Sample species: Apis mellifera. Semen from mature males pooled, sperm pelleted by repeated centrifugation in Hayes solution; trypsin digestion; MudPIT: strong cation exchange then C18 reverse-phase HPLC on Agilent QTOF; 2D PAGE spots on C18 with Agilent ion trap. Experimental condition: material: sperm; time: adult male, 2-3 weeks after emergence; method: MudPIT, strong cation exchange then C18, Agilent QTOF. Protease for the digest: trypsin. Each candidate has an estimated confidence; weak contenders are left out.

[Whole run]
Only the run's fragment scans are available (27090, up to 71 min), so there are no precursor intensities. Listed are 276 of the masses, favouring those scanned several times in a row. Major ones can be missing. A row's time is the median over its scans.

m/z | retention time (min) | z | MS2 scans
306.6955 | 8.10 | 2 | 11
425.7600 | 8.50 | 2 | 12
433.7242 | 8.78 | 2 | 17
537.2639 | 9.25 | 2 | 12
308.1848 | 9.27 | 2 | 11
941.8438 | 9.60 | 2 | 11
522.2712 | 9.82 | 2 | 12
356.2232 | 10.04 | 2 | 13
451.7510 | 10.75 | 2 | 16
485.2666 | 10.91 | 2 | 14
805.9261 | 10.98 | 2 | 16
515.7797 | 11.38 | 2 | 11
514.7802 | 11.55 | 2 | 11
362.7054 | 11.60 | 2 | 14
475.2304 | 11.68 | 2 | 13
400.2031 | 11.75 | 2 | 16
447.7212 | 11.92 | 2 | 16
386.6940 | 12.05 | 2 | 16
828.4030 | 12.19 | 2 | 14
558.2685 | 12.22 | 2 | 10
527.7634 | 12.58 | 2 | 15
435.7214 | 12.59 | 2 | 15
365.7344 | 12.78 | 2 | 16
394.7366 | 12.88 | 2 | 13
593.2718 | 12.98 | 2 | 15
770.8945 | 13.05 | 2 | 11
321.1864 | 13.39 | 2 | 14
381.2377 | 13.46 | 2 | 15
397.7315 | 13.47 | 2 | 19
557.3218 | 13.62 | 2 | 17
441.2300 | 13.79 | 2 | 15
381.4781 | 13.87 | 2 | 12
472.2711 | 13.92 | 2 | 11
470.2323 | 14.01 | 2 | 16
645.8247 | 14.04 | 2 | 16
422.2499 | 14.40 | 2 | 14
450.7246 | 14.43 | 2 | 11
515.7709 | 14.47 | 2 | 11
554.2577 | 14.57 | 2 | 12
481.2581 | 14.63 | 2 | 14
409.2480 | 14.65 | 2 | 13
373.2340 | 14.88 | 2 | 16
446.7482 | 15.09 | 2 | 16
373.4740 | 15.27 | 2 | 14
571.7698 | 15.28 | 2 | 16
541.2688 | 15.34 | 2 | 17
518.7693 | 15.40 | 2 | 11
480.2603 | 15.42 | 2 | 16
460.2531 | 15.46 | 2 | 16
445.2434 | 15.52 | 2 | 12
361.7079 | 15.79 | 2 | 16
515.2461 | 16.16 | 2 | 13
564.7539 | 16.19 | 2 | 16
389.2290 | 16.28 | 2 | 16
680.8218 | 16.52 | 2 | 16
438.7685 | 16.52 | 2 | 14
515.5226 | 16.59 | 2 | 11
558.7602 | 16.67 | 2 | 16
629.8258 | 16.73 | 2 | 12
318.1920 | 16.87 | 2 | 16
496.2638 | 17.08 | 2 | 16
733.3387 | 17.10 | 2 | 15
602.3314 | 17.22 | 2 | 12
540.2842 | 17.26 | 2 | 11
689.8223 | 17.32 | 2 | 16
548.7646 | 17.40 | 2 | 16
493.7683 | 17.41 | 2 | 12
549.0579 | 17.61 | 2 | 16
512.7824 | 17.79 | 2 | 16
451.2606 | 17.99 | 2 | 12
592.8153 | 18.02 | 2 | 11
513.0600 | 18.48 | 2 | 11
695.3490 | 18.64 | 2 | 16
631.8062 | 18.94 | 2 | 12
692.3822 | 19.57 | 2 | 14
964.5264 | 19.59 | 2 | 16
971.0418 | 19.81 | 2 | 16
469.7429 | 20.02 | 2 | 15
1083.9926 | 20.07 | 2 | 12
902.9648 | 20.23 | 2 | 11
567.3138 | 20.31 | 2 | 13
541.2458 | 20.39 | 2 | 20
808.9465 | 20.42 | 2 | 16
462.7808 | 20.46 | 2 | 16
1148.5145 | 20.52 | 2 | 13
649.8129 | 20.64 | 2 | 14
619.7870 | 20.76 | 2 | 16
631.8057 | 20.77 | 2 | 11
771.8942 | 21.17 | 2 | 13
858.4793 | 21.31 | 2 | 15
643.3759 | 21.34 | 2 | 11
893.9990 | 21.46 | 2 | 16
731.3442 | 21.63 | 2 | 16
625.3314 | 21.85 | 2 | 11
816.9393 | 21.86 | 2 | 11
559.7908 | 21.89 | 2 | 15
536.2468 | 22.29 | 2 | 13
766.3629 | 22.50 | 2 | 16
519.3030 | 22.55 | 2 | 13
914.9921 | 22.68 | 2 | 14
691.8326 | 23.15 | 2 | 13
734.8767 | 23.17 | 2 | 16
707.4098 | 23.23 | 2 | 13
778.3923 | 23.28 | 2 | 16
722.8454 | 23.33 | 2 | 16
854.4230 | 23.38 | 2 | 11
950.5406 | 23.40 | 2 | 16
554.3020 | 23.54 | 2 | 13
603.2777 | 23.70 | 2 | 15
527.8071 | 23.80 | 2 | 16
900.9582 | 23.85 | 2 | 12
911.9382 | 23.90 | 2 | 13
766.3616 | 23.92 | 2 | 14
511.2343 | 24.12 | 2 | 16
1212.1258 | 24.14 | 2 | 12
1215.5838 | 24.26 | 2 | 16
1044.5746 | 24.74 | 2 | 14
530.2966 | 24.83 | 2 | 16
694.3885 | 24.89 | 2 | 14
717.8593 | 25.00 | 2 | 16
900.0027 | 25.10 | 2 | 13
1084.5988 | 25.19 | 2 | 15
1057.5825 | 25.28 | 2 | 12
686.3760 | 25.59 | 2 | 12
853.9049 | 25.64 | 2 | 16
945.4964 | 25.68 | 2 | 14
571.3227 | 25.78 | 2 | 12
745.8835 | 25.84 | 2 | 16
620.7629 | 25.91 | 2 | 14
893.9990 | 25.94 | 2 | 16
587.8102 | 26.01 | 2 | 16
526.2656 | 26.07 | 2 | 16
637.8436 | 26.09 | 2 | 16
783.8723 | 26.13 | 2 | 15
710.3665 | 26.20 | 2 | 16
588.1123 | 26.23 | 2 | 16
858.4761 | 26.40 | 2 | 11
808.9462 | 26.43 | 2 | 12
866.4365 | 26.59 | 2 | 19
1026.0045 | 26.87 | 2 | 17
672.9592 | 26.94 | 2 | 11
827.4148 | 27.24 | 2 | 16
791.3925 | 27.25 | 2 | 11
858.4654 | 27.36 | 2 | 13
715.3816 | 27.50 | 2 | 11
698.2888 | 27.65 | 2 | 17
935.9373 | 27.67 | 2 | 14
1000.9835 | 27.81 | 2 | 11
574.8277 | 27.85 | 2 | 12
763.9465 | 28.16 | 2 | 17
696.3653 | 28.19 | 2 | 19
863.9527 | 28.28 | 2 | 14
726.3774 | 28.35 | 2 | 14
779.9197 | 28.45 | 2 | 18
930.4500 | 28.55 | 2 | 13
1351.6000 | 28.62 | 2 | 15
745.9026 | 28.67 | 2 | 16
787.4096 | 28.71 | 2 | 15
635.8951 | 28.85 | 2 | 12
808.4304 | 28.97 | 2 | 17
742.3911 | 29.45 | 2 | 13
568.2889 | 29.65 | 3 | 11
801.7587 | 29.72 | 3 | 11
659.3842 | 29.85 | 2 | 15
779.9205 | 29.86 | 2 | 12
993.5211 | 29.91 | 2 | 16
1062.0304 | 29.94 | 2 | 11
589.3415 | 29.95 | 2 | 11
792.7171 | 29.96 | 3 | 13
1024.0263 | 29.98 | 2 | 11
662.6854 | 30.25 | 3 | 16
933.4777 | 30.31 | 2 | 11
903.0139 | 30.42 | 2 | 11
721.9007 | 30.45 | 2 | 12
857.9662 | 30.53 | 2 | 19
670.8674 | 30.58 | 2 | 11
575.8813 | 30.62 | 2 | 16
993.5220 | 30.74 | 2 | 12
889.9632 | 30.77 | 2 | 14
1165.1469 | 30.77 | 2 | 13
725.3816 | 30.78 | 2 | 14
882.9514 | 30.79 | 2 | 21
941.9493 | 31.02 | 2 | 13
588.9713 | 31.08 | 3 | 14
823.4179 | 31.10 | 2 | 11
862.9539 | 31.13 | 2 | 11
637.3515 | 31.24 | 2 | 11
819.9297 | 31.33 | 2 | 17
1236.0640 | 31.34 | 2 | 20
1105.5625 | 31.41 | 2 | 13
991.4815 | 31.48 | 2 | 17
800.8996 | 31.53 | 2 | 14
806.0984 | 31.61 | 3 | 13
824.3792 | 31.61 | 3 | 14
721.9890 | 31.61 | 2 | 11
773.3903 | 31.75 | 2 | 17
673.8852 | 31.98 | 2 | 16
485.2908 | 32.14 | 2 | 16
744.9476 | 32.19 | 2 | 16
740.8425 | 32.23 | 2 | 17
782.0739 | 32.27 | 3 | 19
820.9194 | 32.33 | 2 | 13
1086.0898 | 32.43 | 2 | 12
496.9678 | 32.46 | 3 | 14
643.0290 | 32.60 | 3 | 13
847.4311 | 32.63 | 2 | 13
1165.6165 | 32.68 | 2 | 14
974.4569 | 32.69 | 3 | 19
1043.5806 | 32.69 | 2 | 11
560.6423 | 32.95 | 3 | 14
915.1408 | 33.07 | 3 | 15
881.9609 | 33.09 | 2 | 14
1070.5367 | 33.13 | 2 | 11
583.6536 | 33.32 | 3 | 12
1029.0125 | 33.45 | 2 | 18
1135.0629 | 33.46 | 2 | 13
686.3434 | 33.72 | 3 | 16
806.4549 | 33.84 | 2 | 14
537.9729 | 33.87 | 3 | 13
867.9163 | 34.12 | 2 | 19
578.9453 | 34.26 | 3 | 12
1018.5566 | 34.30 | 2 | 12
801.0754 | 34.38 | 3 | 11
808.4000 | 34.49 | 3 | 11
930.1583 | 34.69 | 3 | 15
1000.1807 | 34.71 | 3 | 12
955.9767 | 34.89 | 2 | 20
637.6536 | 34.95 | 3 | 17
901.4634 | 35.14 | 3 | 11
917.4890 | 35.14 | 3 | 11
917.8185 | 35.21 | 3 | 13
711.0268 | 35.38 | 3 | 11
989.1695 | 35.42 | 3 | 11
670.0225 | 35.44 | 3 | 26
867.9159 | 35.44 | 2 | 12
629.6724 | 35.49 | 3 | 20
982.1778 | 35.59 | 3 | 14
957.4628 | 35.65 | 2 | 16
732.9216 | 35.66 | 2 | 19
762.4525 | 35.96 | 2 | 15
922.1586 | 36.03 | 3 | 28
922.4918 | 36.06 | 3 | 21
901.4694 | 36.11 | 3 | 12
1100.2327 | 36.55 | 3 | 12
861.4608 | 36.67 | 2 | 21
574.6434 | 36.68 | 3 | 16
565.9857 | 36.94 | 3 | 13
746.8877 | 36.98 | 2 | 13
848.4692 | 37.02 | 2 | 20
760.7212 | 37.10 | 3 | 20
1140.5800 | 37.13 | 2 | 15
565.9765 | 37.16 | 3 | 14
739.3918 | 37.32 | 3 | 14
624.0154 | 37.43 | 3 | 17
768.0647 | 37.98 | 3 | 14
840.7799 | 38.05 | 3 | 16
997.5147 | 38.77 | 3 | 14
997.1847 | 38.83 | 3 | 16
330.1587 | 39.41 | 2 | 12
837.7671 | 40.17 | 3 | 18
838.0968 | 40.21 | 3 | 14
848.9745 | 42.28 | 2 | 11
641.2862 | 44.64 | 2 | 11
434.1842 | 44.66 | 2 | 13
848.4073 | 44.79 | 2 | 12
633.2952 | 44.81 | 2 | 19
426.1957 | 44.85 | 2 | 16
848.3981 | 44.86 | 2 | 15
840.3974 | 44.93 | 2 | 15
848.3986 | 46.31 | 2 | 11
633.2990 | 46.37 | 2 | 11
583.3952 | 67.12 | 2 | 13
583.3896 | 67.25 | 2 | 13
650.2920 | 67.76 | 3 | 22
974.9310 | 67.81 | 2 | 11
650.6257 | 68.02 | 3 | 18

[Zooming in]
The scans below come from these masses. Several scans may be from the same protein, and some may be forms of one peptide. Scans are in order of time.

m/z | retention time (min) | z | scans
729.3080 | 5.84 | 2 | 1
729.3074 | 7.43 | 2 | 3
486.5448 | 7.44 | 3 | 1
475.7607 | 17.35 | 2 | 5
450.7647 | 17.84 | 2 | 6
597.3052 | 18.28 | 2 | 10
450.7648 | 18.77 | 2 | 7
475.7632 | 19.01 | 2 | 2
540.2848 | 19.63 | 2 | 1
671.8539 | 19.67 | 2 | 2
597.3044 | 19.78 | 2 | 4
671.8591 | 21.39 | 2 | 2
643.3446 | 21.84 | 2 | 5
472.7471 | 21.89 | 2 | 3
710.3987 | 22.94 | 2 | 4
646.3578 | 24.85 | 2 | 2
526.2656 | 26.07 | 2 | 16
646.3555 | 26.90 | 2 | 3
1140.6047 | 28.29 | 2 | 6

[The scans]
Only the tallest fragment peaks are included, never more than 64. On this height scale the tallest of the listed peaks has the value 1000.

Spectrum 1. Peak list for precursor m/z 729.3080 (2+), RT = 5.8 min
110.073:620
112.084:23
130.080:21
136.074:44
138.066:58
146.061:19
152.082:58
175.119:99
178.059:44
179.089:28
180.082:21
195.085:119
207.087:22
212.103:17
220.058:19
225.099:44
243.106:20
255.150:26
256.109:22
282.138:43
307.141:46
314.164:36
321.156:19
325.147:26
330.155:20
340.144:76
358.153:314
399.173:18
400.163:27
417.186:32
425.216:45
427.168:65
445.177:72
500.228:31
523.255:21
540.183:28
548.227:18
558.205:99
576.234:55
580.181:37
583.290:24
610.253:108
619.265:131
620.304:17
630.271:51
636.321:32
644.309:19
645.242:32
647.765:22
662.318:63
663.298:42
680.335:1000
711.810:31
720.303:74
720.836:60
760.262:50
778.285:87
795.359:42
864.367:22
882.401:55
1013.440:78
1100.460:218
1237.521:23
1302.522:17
Fragment annotation:
175.12	y1
425.22	y3
583.29	y5
680.34	y6
795.36	y7
882.40	y8
1013.44	y9
1100.46	y10
1237.52	y11
619.27	y11(2+)
647.77	y12(2+)
358.15	b3
445.18	b4
576.23	b5
778.29	b7
321.16	y2-NH3
662.32	y6-H2O
663.30	y6-NH3
864.37	y8-H2O
610.25	y11-H2O(2+)
340.14	b3-H2O
427.17	b4-H2O
558.21	b5-H2O
645.24	b6-H2O
760.26	b7-H2O
330.16	a3
417.19	a4
548.23	a5
720.30	parent-H2O(2+)
195.09	int. GH
207.09	int. HS-H2O
225.10	int. HS
110.07	imm H
112.08	imm R-NH3
136.07	imm Y
Proposed peptide: YGHSMSDPGTSYR
ID confidence: 0.99
From: pyruvate dehydrogenase (acetyl-transferring) (LOC100578735, A0A7M7H141)

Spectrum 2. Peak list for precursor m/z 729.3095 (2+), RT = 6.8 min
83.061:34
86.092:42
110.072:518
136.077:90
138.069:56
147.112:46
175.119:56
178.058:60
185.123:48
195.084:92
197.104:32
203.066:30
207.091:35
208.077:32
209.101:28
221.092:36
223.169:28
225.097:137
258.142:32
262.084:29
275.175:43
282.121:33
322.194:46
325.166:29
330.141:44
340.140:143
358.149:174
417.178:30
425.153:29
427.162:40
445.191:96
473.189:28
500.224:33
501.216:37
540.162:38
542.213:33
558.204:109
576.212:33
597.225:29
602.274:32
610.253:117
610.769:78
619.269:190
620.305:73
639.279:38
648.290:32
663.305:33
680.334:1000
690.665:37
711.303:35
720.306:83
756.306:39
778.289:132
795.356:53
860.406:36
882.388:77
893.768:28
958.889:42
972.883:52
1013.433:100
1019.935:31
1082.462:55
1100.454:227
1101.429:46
Same precursor as scan 1. Recurring here: scan 1's b7, y1, y6, y7, y8, y9, y10 and y11(2+).
Fragment annotation:
175.12	y1
680.33	y6
795.36	y7
882.39	y8
1013.43	y9
1100.45	y10
619.27	y11(2+)
221.09	b2
358.15	b3
445.19	b4
576.21	b5
778.29	b7
663.31	y6-NH3
1082.46	y10-H2O
542.21	y10-NH3(2+)
610.25	y11-H2O(2+)
610.77	y11-NH3(2+)
639.28	y12-NH3(2+)
340.14	b3-H2O
427.16	b4-H2O
558.20	b5-H2O
720.31	parent-H2O(2+)
195.08	int. GH
197.10	int. HS-CO
203.07	int. SD
207.09	int. HS-H2O
225.10	int. HS
282.12	int. GHS
110.07	imm H
136.08	imm Y
Proposed peptide: YGHSMSDPGTSYR
ID confidence: 0.99
From: pyruvate dehydrogenase (acetyl-transferring) (LOC100578735, A0A7M7H141)

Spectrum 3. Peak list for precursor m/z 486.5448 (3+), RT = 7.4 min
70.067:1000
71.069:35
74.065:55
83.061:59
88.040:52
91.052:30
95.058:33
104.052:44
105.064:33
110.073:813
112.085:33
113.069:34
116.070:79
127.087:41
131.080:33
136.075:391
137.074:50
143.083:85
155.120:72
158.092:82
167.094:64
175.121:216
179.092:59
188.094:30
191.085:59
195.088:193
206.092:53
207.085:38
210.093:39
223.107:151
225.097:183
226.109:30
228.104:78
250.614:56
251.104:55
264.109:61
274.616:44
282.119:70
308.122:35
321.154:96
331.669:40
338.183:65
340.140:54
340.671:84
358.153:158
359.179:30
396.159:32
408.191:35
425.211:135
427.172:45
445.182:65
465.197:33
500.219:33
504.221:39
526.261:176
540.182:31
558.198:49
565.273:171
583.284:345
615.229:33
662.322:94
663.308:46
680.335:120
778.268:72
The same neutral mass as scan 2, in a different charge state. Shared peaks include scan 2's b3, b4, y1 and y6.
Fragment annotation:
175.12	y1
338.18	y2
425.21	y3
526.26	y4
583.28	y5
680.34	y6
340.67	y6(2+)
358.15	b3
445.18	b4
778.27	b7
158.09	y1-NH3
321.15	y2-NH3
408.19	y3-NH3
565.27	y5-H2O
662.32	y6-H2O
663.31	y6-NH3
331.67	y6-H2O(2+)
340.14	b3-H2O
427.17	b4-H2O
167.09	int. GH-CO
195.09	int. GH
207.09	int. HS-H2O
223.11	int. SY-CO
225.10	int. HS
251.10	int. SY
264.11	int. GHS-H2O
282.12	int. GHS
70.07	imm P
88.04	imm D
104.05	imm M
110.07	imm H
112.09	imm R-NH3
136.08	imm Y
71.07	imm P+i
Proposed peptide: YGHSMSDPGTSYR
ID confidence: 0.90
From: pyruvate dehydrogenase (acetyl-transferring) (LOC100578735, A0A7M7H141)

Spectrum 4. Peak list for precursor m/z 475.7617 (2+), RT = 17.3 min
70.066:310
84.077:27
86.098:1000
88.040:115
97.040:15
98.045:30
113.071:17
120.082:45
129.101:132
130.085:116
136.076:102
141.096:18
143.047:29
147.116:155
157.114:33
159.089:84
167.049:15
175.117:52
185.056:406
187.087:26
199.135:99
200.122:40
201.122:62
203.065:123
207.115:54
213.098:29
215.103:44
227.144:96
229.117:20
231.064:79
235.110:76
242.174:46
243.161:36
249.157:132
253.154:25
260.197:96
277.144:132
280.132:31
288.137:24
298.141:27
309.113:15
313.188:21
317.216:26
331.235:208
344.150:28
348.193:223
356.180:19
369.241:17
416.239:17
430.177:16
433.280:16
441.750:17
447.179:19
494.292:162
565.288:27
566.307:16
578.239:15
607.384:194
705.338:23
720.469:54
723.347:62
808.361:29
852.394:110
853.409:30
Fragment annotation:
147.12	y1
260.20	y2
331.24	y3
494.29	y4
607.38	y5
720.47	y6
231.06	b2
344.15	b3
129.10	y1-H2O
130.09	y1-NH3
88.04	a1
203.07	a2
201.12	int. DI-CO
207.12	int. YA-CO
229.12	int. DI
235.11	int. YA
348.19	int. LYA
86.10	imm L/I
136.08	imm Y
Proposed peptide: DDILYALK
ID confidence: 0.99
From: pyruvate dehydrogenase (acetyl-transferring) (LOC100578735, A0A7M7H141)

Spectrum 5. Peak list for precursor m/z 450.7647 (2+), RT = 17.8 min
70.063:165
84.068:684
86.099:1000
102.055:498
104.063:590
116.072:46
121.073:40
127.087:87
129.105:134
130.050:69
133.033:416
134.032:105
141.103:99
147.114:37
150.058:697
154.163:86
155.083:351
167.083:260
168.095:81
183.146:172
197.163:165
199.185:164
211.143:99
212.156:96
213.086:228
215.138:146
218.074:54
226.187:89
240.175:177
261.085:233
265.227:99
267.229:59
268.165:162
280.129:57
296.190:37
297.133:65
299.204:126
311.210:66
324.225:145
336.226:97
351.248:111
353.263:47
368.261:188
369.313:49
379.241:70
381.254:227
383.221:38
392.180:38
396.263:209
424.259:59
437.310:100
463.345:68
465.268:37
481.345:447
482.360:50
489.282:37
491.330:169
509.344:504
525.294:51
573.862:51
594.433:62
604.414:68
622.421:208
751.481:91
Fragment annotation:
150.06	y1
392.18	y3
396.26	b4
509.34	b5
622.42	b6
751.48	b7
261.09	y2-H2O
379.24	b4-NH3
491.33	b5-H2O
604.41	b6-H2O
368.26	a4
481.35	a5
594.43	a6
268.17	int. GPI
324.23	int. PII
381.25	int. GPII
437.31	int. PIIL
70.06	imm P
86.10	imm L/I
102.06	imm E
Proposed peptide: KGPIILEM
ID confidence: 0.99
From: pyruvate dehydrogenase (acetyl-transferring) (LOC100578735, A0A7M7H141)

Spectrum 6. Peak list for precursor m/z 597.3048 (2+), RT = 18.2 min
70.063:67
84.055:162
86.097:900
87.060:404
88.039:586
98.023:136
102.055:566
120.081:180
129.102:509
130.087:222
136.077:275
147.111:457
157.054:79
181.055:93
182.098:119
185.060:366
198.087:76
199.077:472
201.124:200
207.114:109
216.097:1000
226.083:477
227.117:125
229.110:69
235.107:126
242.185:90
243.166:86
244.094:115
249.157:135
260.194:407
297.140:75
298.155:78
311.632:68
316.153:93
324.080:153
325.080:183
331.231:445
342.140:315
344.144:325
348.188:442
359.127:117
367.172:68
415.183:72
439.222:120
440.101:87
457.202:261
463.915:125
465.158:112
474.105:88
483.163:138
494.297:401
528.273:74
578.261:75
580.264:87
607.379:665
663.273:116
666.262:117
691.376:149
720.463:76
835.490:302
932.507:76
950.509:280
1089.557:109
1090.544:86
Compared with scan 4, the neutral mass is about 243.09 Da heavier. Shared peaks include that scan's y1, y2, y3, y4, y5 and y6.
Fragment annotation:
147.11	y1
260.19	y2
331.23	y3
494.30	y4
607.38	y5
720.46	y6
835.49	y7
950.51	y8
244.09	b2
359.13	b3
129.10	y1-H2O
130.09	y1-NH3
242.19	y2-H2O
243.17	y2-NH3
932.51	y8-H2O
226.08	b2-H2O
216.10	a2
207.11	int. YA-CO
235.11	int. YA
344.14	int. DDI
348.19	int. LYA
86.10	imm L/I
88.04	imm D
102.06	imm E
136.08	imm Y
Proposed peptide: NEDDILYALK
ID confidence: 0.99
From: pyruvate dehydrogenase (acetyl-transferring) (LOC100578735, A0A7M7H141)

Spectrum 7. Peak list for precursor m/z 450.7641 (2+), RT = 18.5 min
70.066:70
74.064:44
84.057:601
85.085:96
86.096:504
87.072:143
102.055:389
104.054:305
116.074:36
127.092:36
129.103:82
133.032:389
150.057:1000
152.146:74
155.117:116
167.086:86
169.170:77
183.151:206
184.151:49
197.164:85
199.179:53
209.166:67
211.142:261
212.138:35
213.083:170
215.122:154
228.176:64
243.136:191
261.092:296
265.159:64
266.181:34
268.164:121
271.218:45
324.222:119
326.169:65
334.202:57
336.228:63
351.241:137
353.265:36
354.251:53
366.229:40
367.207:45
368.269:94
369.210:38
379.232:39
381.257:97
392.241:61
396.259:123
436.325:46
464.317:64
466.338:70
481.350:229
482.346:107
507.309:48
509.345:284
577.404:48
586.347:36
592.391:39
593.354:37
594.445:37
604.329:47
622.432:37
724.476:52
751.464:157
Same precursor as scan 5. The peaks in common include that scan's b4, b5, b6, b7 and y1.
Fragment annotation:
150.06	y1
396.26	b4
509.35	b5
622.43	b6
751.46	b7
261.09	y2-H2O
265.16	b3-H2O
379.23	b4-NH3
368.27	a4
481.35	a5
268.16	int. GPI
324.22	int. PII
70.07	imm P
86.10	imm L/I
102.06	imm E
104.05	imm M
482.35	a5+i
Proposed peptide: KGPIILEM
ID confidence: 0.99
From: pyruvate dehydrogenase (acetyl-transferring) (LOC100578735, A0A7M7H141)

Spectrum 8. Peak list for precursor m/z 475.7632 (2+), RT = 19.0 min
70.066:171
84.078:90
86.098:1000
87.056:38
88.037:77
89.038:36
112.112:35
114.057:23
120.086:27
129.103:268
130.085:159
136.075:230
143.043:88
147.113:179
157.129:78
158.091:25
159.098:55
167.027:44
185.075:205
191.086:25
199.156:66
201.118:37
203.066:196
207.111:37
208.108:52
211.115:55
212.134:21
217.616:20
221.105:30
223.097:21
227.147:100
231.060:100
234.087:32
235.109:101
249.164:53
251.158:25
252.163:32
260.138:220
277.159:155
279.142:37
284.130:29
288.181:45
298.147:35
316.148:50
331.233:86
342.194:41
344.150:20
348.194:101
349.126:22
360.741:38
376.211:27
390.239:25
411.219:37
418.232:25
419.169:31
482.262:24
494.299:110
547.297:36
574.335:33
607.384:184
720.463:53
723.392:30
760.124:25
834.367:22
The same precursor as scan 4, but 2 min later. Shared peaks include scan 4's b2, b3, y1, y3, y4, y5 and y6.
Fragment annotation:
147.11	y1
331.23	y3
494.30	y4
607.38	y5
720.46	y6
360.74	y6(2+)
231.06	b2
344.15	b3
129.10	y1-H2O
130.09	y1-NH3
88.04	a1
203.07	a2
316.15	a3
207.11	int. YA-CO
235.11	int. YA
249.16	int. LY-CO
277.16	int. LY
348.19	int. LYA
390.24	int. ILY
84.08	imm K-NH3
86.10	imm L/I
136.08	imm Y
Proposed peptide: DDILYALK
ID confidence: 0.99
From: pyruvate dehydrogenase (acetyl-transferring) (LOC100578735, A0A7M7H141)

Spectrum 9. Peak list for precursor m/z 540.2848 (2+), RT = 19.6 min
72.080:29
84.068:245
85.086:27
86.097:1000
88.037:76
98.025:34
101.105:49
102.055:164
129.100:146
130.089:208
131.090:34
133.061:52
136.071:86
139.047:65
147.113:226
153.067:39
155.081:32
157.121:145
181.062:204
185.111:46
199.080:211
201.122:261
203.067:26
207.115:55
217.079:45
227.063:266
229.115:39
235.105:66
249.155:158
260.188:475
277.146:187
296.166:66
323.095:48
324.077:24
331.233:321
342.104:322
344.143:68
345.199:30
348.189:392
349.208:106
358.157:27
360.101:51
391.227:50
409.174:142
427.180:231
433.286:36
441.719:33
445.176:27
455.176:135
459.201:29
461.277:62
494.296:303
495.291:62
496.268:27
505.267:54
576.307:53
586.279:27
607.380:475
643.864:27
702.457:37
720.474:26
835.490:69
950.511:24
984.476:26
Against scan 6, this peptide measures about 114.04 Da lighter. Shared peaks include scan 6's y1, y2, y3, y4, y5, y6, y7 and y8.
Fragment annotation:
147.11	y1
260.19	y2
331.23	y3
494.30	y4
607.38	y5
720.47	y6
835.49	y7
950.51	y8
360.10	b3
586.28	b5
129.10	y1-H2O
130.09	y1-NH3
227.06	b2-H2O
342.10	b3-H2O
455.18	b4-H2O
102.06	a1
217.08	a2
201.12	int. DI-CO
207.12	int. YA-CO
229.12	int. DI
235.11	int. YA
344.14	int. DDI
348.19	int. LYA
461.28	int. ILYA
505.27	int. DILY
86.10	imm L/I
88.04	imm D
101.11	imm K
131.09	y1-NH3+i
Proposed peptide: EDDILYALK
ID confidence: 0.99
From: pyruvate dehydrogenase (acetyl-transferring) (LOC100578735, A0A7M7H141)

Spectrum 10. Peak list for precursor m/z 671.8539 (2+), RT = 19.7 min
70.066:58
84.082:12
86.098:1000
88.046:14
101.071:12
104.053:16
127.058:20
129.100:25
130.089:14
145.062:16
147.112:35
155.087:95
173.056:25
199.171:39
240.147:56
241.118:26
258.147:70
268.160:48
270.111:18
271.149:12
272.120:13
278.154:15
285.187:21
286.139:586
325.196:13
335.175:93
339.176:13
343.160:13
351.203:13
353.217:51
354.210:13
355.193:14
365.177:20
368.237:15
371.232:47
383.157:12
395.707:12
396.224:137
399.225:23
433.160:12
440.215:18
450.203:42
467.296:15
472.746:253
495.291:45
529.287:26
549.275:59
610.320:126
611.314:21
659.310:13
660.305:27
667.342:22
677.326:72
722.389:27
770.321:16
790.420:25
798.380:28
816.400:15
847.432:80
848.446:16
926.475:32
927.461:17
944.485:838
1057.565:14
Fragment annotation:
147.11	y1
278.15	y2
335.18	y3
450.20	y4
549.28	y5
677.33	y6
339.18	y6(2+)
790.42	y7
395.71	y7(2+)
847.43	y8
944.49	y9
472.75	y9(2+)
1057.57	y10
529.29	y10(2+)
173.06	b2
286.14	b3
399.23	b4
129.10	y1-H2O
130.09	y1-NH3
659.31	y6-H2O
660.31	y6-NH3
926.48	y9-H2O
927.46	y9-NH3
145.06	a2
258.15	a3
371.23	a4
268.16	int. IPG
272.12	int. VDG
343.16	int. QVD
396.22	int. PGIQ
495.29	int. PGIQV
610.32	int. PGIQVD
70.07	imm P
84.08	imm K-NH3
86.10	imm L/I
101.07	imm Q
104.05	imm M
611.31	int. PGIQVD+i
848.45	y8+i
Proposed peptide: GDLIPGIQVDGMK
ID confidence: 0.99
From: pyruvate dehydrogenase (acetyl-transferring) (LOC100578735, A0A7M7H141)

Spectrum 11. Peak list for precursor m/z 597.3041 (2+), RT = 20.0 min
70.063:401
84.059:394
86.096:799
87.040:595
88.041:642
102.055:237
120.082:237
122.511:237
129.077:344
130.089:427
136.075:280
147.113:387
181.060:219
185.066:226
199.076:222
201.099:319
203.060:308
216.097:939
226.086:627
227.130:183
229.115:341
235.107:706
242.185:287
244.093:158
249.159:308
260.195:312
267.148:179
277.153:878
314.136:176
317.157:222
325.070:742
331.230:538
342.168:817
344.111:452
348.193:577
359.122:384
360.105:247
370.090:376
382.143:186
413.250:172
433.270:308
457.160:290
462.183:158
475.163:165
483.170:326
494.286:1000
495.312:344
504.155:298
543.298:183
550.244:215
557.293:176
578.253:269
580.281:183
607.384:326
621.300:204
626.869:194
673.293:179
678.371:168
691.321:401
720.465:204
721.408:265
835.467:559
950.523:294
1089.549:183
The same precursor as scan 6, but 2 min later. Recurring here: that scan's b3, y1, y2, y3, y4, y5, y6 and y8.
Fragment annotation:
147.11	y1
260.20	y2
331.23	y3
494.29	y4
607.38	y5
720.47	y6
835.47	y7
950.52	y8
244.09	b2
359.12	b3
130.09	y1-NH3
242.19	y2-H2O
226.09	b2-H2O
216.10	a2
348.19	int. LYA
360.11	int. EDD
86.10	imm L/I
88.04	imm D
102.06	imm E
136.08	imm Y
Proposed peptide: NEDDILYALK
ID confidence: 0.99
From: pyruvate dehydrogenase (acetyl-transferring) (LOC100578735, A0A7M7H141)

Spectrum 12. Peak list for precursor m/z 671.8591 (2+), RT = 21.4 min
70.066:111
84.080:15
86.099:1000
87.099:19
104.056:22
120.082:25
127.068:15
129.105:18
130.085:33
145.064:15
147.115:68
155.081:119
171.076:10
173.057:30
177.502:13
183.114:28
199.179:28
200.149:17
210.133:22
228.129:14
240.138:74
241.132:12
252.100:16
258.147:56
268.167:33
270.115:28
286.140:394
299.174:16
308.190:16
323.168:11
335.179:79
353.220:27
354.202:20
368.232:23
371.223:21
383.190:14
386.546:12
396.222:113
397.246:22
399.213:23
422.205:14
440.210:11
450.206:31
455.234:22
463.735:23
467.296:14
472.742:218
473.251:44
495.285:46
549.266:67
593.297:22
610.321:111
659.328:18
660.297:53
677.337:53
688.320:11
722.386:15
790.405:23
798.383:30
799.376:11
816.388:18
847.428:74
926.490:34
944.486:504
Same precursor as scan 10, but 2 min later. The peaks in common include that scan's y3, y4, y5, y6, y7, y8, y9 and y9(2+).
Fragment annotation:
147.12	y1
335.18	y3
450.21	y4
549.27	y5
677.34	y6
790.41	y7
847.43	y8
944.49	y9
472.74	y9(2+)
173.06	b2
286.14	b3
399.21	b4
129.11	y1-H2O
130.09	y1-NH3
659.33	y6-H2O
660.30	y6-NH3
926.49	y9-H2O
463.74	y9-H2O(2+)
145.06	a2
258.15	a3
371.22	a4
155.08	int. PG
268.17	int. IPG
299.17	int. GIQ
396.22	int. PGIQ
495.29	int. PGIQV
610.32	int. PGIQVD
70.07	imm P
84.08	imm K-NH3
86.10	imm L/I
473.25	y9(2+)+i
Proposed peptide: GDLIPGIQVDGMK
ID confidence: 0.99
From: pyruvate dehydrogenase (acetyl-transferring) (LOC100578735, A0A7M7H141)

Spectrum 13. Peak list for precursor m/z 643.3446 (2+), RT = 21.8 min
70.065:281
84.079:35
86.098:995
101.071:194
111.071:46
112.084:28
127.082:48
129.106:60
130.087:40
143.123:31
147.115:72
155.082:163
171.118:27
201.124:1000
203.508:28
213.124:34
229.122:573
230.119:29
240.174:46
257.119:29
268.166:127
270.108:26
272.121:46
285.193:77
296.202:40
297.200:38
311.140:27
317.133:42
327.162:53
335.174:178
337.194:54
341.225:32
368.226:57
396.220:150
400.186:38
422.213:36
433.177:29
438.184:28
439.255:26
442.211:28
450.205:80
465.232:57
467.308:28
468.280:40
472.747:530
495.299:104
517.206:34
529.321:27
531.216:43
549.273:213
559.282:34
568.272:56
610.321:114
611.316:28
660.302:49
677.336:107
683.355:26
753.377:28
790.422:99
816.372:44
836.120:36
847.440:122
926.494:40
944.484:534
Compared with scan 10, this peptide measures about 57.02 Da lighter. Shared peaks include scan 10's y3, y4, y5, y6, y7, y8, y9 and y9(2+). Shifted by that mass: that scan's b3 to 229.12 (b2 here).
Fragment annotation:
147.12	y1
335.17	y3
450.21	y4
549.27	y5
677.34	y6
790.42	y7
847.44	y8
944.48	y9
472.75	y9(2+)
229.12	b2
439.26	b4
129.11	y1-H2O
130.09	y1-NH3
433.18	y4-NH3
660.30	y6-NH3
926.49	y9-H2O
201.12	a2
155.08	int. PG
268.17	int. IPG
272.12	int. VDG
341.23	int. IQV
400.19	int. QVDG
495.30	int. PGIQV
610.32	int. PGIQVD
70.07	imm P
84.08	imm K-NH3
86.10	imm L/I
101.07	imm Q
611.32	int. PGIQVD+i
Proposed peptide: DLIPGIQVDGMK
ID confidence: 0.99
From: pyruvate dehydrogenase (acetyl-transferring) (LOC100578735, A0A7M7H141)

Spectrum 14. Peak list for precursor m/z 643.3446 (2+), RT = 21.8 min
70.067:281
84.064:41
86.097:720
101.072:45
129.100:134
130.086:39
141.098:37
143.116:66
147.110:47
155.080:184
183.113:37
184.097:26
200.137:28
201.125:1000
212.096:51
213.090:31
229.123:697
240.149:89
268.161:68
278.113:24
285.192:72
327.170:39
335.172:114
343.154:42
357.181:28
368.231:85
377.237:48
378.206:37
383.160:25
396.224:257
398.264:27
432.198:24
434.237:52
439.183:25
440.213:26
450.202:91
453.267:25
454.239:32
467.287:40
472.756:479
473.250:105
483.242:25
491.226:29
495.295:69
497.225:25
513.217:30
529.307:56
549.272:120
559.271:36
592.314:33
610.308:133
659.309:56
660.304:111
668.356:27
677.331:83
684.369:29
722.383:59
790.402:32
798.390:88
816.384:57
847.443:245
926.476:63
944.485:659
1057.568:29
The same precursor as scan 13 and at about the same time. Recurring here: that scan's y1, y3, y4, y5, y6, y8, y9 and y9(2+).
Fragment annotation:
147.11	y1
335.17	y3
450.20	y4
549.27	y5
677.33	y6
790.40	y7
847.44	y8
944.49	y9
472.76	y9(2+)
1057.57	y10
529.31	y10(2+)
229.12	b2
129.10	y1-H2O
130.09	y1-NH3
432.20	y4-H2O
659.31	y6-H2O
660.30	y6-NH3
926.48	y9-H2O
201.13	a2
155.08	int. PG
268.16	int. IPG
396.22	int. PGIQ
495.30	int. PGIQV
70.07	imm P
86.10	imm L/I
101.07	imm Q
473.25	y9(2+)+i
Proposed peptide: DLIPGIQVDGMK
ID confidence: 0.99
From: pyruvate dehydrogenase (acetyl-transferring) (LOC100578735, A0A7M7H141)

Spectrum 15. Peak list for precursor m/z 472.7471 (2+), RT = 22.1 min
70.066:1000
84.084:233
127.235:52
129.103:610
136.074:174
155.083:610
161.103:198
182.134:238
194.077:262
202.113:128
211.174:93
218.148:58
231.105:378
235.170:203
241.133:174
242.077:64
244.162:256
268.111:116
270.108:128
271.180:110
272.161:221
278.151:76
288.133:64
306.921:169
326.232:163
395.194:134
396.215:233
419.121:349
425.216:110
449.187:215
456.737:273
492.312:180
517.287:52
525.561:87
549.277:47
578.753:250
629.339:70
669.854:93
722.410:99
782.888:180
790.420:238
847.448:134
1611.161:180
Against scan 13, this peptide measures about 341.20 Da lighter. Recurring here: that scan's y5, y7 and y8.
Fragment annotation:
278.15	y2
549.28	y5
790.42	y7
847.45	y8
155.08	b2
396.22	b4
129.10	y1-H2O
70.07	imm P
84.08	imm K-NH3
Proposed peptide: PGIQVDGMK
ID confidence: 0.99
From: pyruvate dehydrogenase (acetyl-transferring) (LOC100578735, A0A7M7H141)

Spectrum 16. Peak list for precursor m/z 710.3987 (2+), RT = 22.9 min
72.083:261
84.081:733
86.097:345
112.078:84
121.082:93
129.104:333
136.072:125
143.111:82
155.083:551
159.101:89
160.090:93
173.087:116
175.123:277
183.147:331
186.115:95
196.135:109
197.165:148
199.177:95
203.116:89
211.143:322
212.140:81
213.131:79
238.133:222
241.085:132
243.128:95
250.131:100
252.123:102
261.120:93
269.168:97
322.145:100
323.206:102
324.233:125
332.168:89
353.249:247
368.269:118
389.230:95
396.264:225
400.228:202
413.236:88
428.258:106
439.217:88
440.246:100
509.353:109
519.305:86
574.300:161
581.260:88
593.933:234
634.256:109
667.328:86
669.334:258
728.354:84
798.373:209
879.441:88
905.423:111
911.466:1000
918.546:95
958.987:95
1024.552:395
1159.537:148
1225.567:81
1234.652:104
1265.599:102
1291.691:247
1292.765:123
Compared with scan 5, the neutral mass is about 519.27 Da heavier. Recurring here: that scan's b4 and b5. Shifted by that mass: scan 5's y1 to 669.33 (y5 here), y3 to 911.47 (y7 here).
Fragment annotation:
175.12	y1
439.22	y3
669.33	y5
798.37	y6
911.47	y7
1024.55	y8
1234.65	y10
1291.69	y11
396.26	b4
509.35	b5
368.27	a4
324.23	int. PII
332.17	int. MVT
72.08	imm V
84.08	imm K-NH3
86.10	imm L/I
Proposed peptide: KGPIILEMVTYR
ID confidence: 0.99
From: pyruvate dehydrogenase (acetyl-transferring) (LOC100578735, A0A7M7H141)

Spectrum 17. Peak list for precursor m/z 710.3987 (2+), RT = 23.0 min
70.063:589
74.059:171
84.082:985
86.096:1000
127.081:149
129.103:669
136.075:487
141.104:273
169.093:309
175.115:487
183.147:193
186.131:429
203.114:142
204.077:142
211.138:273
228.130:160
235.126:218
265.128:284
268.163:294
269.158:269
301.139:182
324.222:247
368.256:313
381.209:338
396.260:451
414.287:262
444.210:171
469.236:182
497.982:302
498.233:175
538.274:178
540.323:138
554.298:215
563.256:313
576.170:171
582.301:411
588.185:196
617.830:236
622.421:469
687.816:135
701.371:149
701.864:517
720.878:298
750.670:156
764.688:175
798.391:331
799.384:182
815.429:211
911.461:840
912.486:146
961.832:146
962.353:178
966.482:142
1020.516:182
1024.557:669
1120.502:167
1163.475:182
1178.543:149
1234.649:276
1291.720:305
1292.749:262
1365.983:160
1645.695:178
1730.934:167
Same precursor as scan 16 and at about the same time. Shared peaks include that scan's b4, y6, y7, y8 and y10.
Fragment annotation:
175.12	y1
798.39	y6
911.46	y7
1024.56	y8
1234.65	y10
617.83	y10(2+)
1291.72	y11
186.13	b2
396.26	b4
622.42	b6
169.09	b2-NH3
701.86	parent-NH3(2+)
268.16	int. GPI
324.22	int. PII
70.06	imm P
74.06	imm T
84.08	imm K-NH3
86.10	imm L/I
136.08	imm Y
799.38	y6+i
Proposed peptide: KGPIILEMVTYR
ID confidence: 0.99
From: pyruvate dehydrogenase (acetyl-transferring) (LOC100578735, A0A7M7H141)

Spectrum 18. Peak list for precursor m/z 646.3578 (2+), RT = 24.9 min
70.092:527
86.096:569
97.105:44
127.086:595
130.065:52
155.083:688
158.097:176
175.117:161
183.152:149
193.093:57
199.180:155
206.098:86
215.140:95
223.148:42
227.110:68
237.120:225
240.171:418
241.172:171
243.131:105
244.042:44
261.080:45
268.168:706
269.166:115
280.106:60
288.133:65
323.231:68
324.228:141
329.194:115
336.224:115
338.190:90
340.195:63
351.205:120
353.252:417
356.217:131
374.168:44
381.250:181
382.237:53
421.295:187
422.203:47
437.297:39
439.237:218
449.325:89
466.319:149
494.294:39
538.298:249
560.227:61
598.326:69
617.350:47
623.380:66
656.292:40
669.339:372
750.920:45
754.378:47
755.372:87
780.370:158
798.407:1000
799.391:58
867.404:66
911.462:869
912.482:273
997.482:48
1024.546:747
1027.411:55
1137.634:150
Relative to scan 16, this peptide measures about 128.08 Da lighter. Recurring here: that scan's y5, y7 and y8.
Fragment annotation:
175.12	y1
338.19	y2
439.24	y3
538.30	y4
669.34	y5
798.41	y6
911.46	y7
1024.55	y8
1137.63	y9
155.08	b2
268.17	b3
381.25	b4
623.38	b6
158.10	y1-NH3
422.20	y3-NH3
780.37	y6-H2O
127.09	a2
240.17	a3
353.25	a4
215.14	int. LE-CO
243.13	int. LE
324.23	int. PII
356.22	int. ILE
86.10	imm L/I
241.17	a3+i
269.17	b3+i
Proposed peptide: GPIILEMVTYR
ID confidence: 0.99
From: pyruvate dehydrogenase (acetyl-transferring) (LOC100578735, A0A7M7H141)

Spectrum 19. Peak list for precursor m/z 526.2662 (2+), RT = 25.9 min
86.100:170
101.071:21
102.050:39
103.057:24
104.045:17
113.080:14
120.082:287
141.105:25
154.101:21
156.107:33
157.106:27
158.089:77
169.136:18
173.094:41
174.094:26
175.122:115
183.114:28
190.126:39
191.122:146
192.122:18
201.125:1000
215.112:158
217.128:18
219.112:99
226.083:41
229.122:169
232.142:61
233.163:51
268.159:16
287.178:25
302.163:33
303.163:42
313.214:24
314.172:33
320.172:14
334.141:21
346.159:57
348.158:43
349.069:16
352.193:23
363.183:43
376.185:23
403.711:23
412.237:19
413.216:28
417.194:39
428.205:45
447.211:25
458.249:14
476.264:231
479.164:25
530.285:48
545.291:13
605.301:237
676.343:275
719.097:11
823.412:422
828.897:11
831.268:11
Fragment annotation:
175.12	y1
232.14	y2
363.18	y3
476.26	y4
605.30	y5
303.16	y5(2+)
676.34	y6
823.41	y7
229.12	b2
376.19	b3
447.21	b4
157.11	y1-H2O
158.09	y1-NH3
215.11	y2-NH3
346.16	y3-NH3
458.25	y4-H2O
403.71	y7-NH3(2+)
201.13	a2
219.11	int. FA
314.17	int. AEL
348.16	int. FAE
120.08	imm F
Proposed peptide: DIFAELMGR
ID confidence: 0.99
From: pyruvate dehydrogenase (acetyl-transferring) (LOC100578735, A0A7M7H141)

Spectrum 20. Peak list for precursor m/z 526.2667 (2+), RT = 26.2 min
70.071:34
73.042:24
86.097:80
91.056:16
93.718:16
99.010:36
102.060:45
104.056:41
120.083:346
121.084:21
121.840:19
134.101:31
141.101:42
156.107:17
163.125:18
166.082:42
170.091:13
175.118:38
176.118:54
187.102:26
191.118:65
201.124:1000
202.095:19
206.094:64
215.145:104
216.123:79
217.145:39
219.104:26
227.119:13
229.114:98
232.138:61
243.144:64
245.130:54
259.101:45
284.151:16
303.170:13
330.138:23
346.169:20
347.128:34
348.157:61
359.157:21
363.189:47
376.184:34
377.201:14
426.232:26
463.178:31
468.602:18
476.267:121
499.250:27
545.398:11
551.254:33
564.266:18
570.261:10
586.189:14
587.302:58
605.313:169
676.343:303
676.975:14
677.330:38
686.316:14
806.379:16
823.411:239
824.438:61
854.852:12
Same precursor as scan 19 and at about the same time. The peaks in common include scan 19's b3, y1, y2, y3, y4, y5, y6 and y7.
Fragment annotation:
175.12	y1
232.14	y2
363.19	y3
476.27	y4
605.31	y5
676.34	y6
823.41	y7
229.11	b2
376.18	b3
587.30	y5-H2O
806.38	y7-NH3
201.12	a2
245.13	int. LM
348.16	int. FAE
86.10	imm L/I
120.08	imm F
121.08	imm F+i
Proposed peptide: DIFAELMGR
ID confidence: 0.99
From: pyruvate dehydrogenase (acetyl-transferring) (LOC100578735, A0A7M7H141)

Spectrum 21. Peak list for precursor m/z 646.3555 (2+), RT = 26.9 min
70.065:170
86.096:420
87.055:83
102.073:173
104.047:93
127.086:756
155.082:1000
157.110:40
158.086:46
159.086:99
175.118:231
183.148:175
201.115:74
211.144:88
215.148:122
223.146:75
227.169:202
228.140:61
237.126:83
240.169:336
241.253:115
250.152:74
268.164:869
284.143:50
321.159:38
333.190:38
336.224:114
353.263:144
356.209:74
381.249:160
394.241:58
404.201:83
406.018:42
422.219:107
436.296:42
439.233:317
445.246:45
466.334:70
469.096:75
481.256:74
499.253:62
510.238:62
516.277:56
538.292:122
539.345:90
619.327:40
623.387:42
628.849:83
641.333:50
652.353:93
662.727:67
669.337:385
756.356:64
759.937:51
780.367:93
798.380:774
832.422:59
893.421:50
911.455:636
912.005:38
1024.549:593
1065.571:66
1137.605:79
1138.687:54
The same precursor as scan 18, but 2 min later. The peaks in common include scan 18's b4, b6, y1, y3, y4, y5, y7 and y8.
Fragment annotation:
175.12	y1
439.23	y3
538.29	y4
669.34	y5
798.38	y6
911.46	y7
1024.55	y8
1137.61	y9
155.08	b2
268.16	b3
381.25	b4
623.39	b6
157.11	y1-H2O
321.16	y2-NH3
780.37	y6-H2O
250.15	b3-H2O
127.09	a2
240.17	a3
183.15	int. PI-CO
211.14	int. PI
70.07	imm P
86.10	imm L/I
Proposed peptide: GPIILEMVTYR
ID confidence: 0.99
From: pyruvate dehydrogenase (acetyl-transferring) (LOC100578735, A0A7M7H141)

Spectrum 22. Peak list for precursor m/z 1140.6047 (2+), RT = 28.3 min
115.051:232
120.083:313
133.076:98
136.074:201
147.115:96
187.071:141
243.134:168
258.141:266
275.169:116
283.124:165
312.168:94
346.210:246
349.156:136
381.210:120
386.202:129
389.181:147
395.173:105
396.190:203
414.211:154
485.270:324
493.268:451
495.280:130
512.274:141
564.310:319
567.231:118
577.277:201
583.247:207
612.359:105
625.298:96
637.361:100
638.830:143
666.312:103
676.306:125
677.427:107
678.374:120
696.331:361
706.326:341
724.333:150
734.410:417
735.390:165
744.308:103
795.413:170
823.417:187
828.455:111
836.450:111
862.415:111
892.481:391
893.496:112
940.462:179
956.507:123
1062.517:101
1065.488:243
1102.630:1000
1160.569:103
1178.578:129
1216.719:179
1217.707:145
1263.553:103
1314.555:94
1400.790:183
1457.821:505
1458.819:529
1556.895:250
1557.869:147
Fragment annotation:
147.12	y1
275.17	y2
346.21	y3
493.27	y4
564.31	y5
734.41	y7
892.48	y9
1102.63	y11
1400.79	y14
1457.82	y15
1556.90	y16
724.33	b7
823.42	b8
1065.49	b11
1178.58	b12
258.14	y2-NH3
706.33	b7-H2O
862.42	b9-H2O
1160.57	b12-H2O
696.33	a7
795.41	a8
115.05	int. GG
187.07	int. GE
120.08	imm F
136.07	imm Y
893.50	y9+i
1458.82	y15+i
Proposed peptide: FYGGEGIVGGQLPIGTGLAFAQK
ID confidence: 0.99
From: pyruvate dehydrogenase (acetyl-transferring) (LOC100578735, A0A7M7H141)

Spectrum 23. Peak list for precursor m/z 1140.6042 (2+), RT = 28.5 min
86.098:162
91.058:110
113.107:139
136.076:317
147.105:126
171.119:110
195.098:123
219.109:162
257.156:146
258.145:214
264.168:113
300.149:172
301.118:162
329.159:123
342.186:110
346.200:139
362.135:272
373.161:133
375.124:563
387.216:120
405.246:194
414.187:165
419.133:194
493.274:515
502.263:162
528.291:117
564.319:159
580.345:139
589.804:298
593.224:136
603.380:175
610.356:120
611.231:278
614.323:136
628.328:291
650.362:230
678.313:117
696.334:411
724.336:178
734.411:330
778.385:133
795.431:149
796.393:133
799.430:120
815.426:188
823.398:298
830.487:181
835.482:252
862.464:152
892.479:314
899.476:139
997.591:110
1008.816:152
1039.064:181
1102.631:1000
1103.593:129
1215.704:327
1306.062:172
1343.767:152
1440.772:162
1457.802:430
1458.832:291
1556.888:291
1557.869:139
The same precursor as scan 22 and at about the same time. The peaks in common include that scan's y3, y4, y5, y7, y9, y11, y15 and y16.
Fragment annotation:
346.20	y3
493.27	y4
564.32	y5
734.41	y7
835.48	y8
892.48	y9
1102.63	y11
1215.70	y12
1343.77	y13
1457.80	y15
1556.89	y16
611.23	b6
724.34	b7
823.40	b8
257.16	y2-H2O
258.15	y2-NH3
1440.77	y15-NH3
593.22	b6-H2O
696.33	a7
219.11	int. AF
301.12	int. GGEG
86.10	imm L/I
136.08	imm Y
1557.87	y16+i
Proposed peptide: FYGGEGIVGGQLPIGTGLAFAQK
ID confidence: 0.99
From: pyruvate dehydrogenase (acetyl-transferring) (LOC100578735, A0A7M7H141)

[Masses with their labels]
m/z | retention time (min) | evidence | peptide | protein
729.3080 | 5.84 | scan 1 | YGHSMSDPGTSYR | pyruvate dehydrogenase (acetyl-transferring) (A0A7M7H141)
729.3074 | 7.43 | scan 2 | YGHSMSDPGTSYR | pyruvate dehydrogenase (acetyl-transferring) (A0A7M7H141)
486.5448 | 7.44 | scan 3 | YGHSMSDPGTSYR | pyruvate dehydrogenase (acetyl-transferring) (A0A7M7H141)
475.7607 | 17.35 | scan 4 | DDILYALK | pyruvate dehydrogenase (acetyl-transferring) (A0A7M7H141)
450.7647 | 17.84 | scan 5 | KGPIILEM | pyruvate dehydrogenase (acetyl-transferring) (A0A7M7H141)
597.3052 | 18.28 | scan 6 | NEDDILYALK | pyruvate dehydrogenase (acetyl-transferring) (A0A7M7H141)
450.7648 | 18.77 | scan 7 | KGPIILEM | pyruvate dehydrogenase (acetyl-transferring) (A0A7M7H141)
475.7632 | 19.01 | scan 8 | DDILYALK | pyruvate dehydrogenase (acetyl-transferring) (A0A7M7H141)
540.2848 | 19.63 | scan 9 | EDDILYALK | pyruvate dehydrogenase (acetyl-transferring) (A0A7M7H141)
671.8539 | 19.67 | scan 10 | GDLIPGIQVDGMK | pyruvate dehydrogenase (acetyl-transferring) (A0A7M7H141)
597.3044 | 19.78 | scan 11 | NEDDILYALK | pyruvate dehydrogenase (acetyl-transferring) (A0A7M7H141)
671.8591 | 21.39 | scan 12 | GDLIPGIQVDGMK | pyruvate dehydrogenase (acetyl-transferring) (A0A7M7H141)
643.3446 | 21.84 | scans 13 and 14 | DLIPGIQVDGMK | pyruvate dehydrogenase (acetyl-transferring) (A0A7M7H141)
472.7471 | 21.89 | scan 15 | PGIQVDGMK | pyruvate dehydrogenase (acetyl-transferring) (A0A7M7H141)
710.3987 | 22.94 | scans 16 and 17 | KGPIILEMVTYR | pyruvate dehydrogenase (acetyl-transferring) (A0A7M7H141)
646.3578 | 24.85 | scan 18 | GPIILEMVTYR | pyruvate dehydrogenase (acetyl-transferring) (A0A7M7H141)
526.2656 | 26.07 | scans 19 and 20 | DIFAELMGR | pyruvate dehydrogenase (acetyl-transferring) (A0A7M7H141)
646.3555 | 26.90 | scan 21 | GPIILEMVTYR | pyruvate dehydrogenase (acetyl-transferring) (A0A7M7H141)
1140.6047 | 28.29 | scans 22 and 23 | FYGGEGIVGGQLPIGTGLAFAQK | pyruvate dehydrogenase (acetyl-transferring) (A0A7M7H141)

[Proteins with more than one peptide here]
- Scans 1, 2, 3, 4, 5, 6, 7, 8, 9, 10, 11, 12, 13, 14, 15, 16, 17, 18, 19, 20, 21, 22 and 23: 12 peptides of pyruvate dehydrogenase (acetyl-transferring) (LOC100578735, A0A7M7H141). These scans cover residues 2-11, 78-86, 105-127, 191-203, 221-232 and 234-246 of its 329 residues.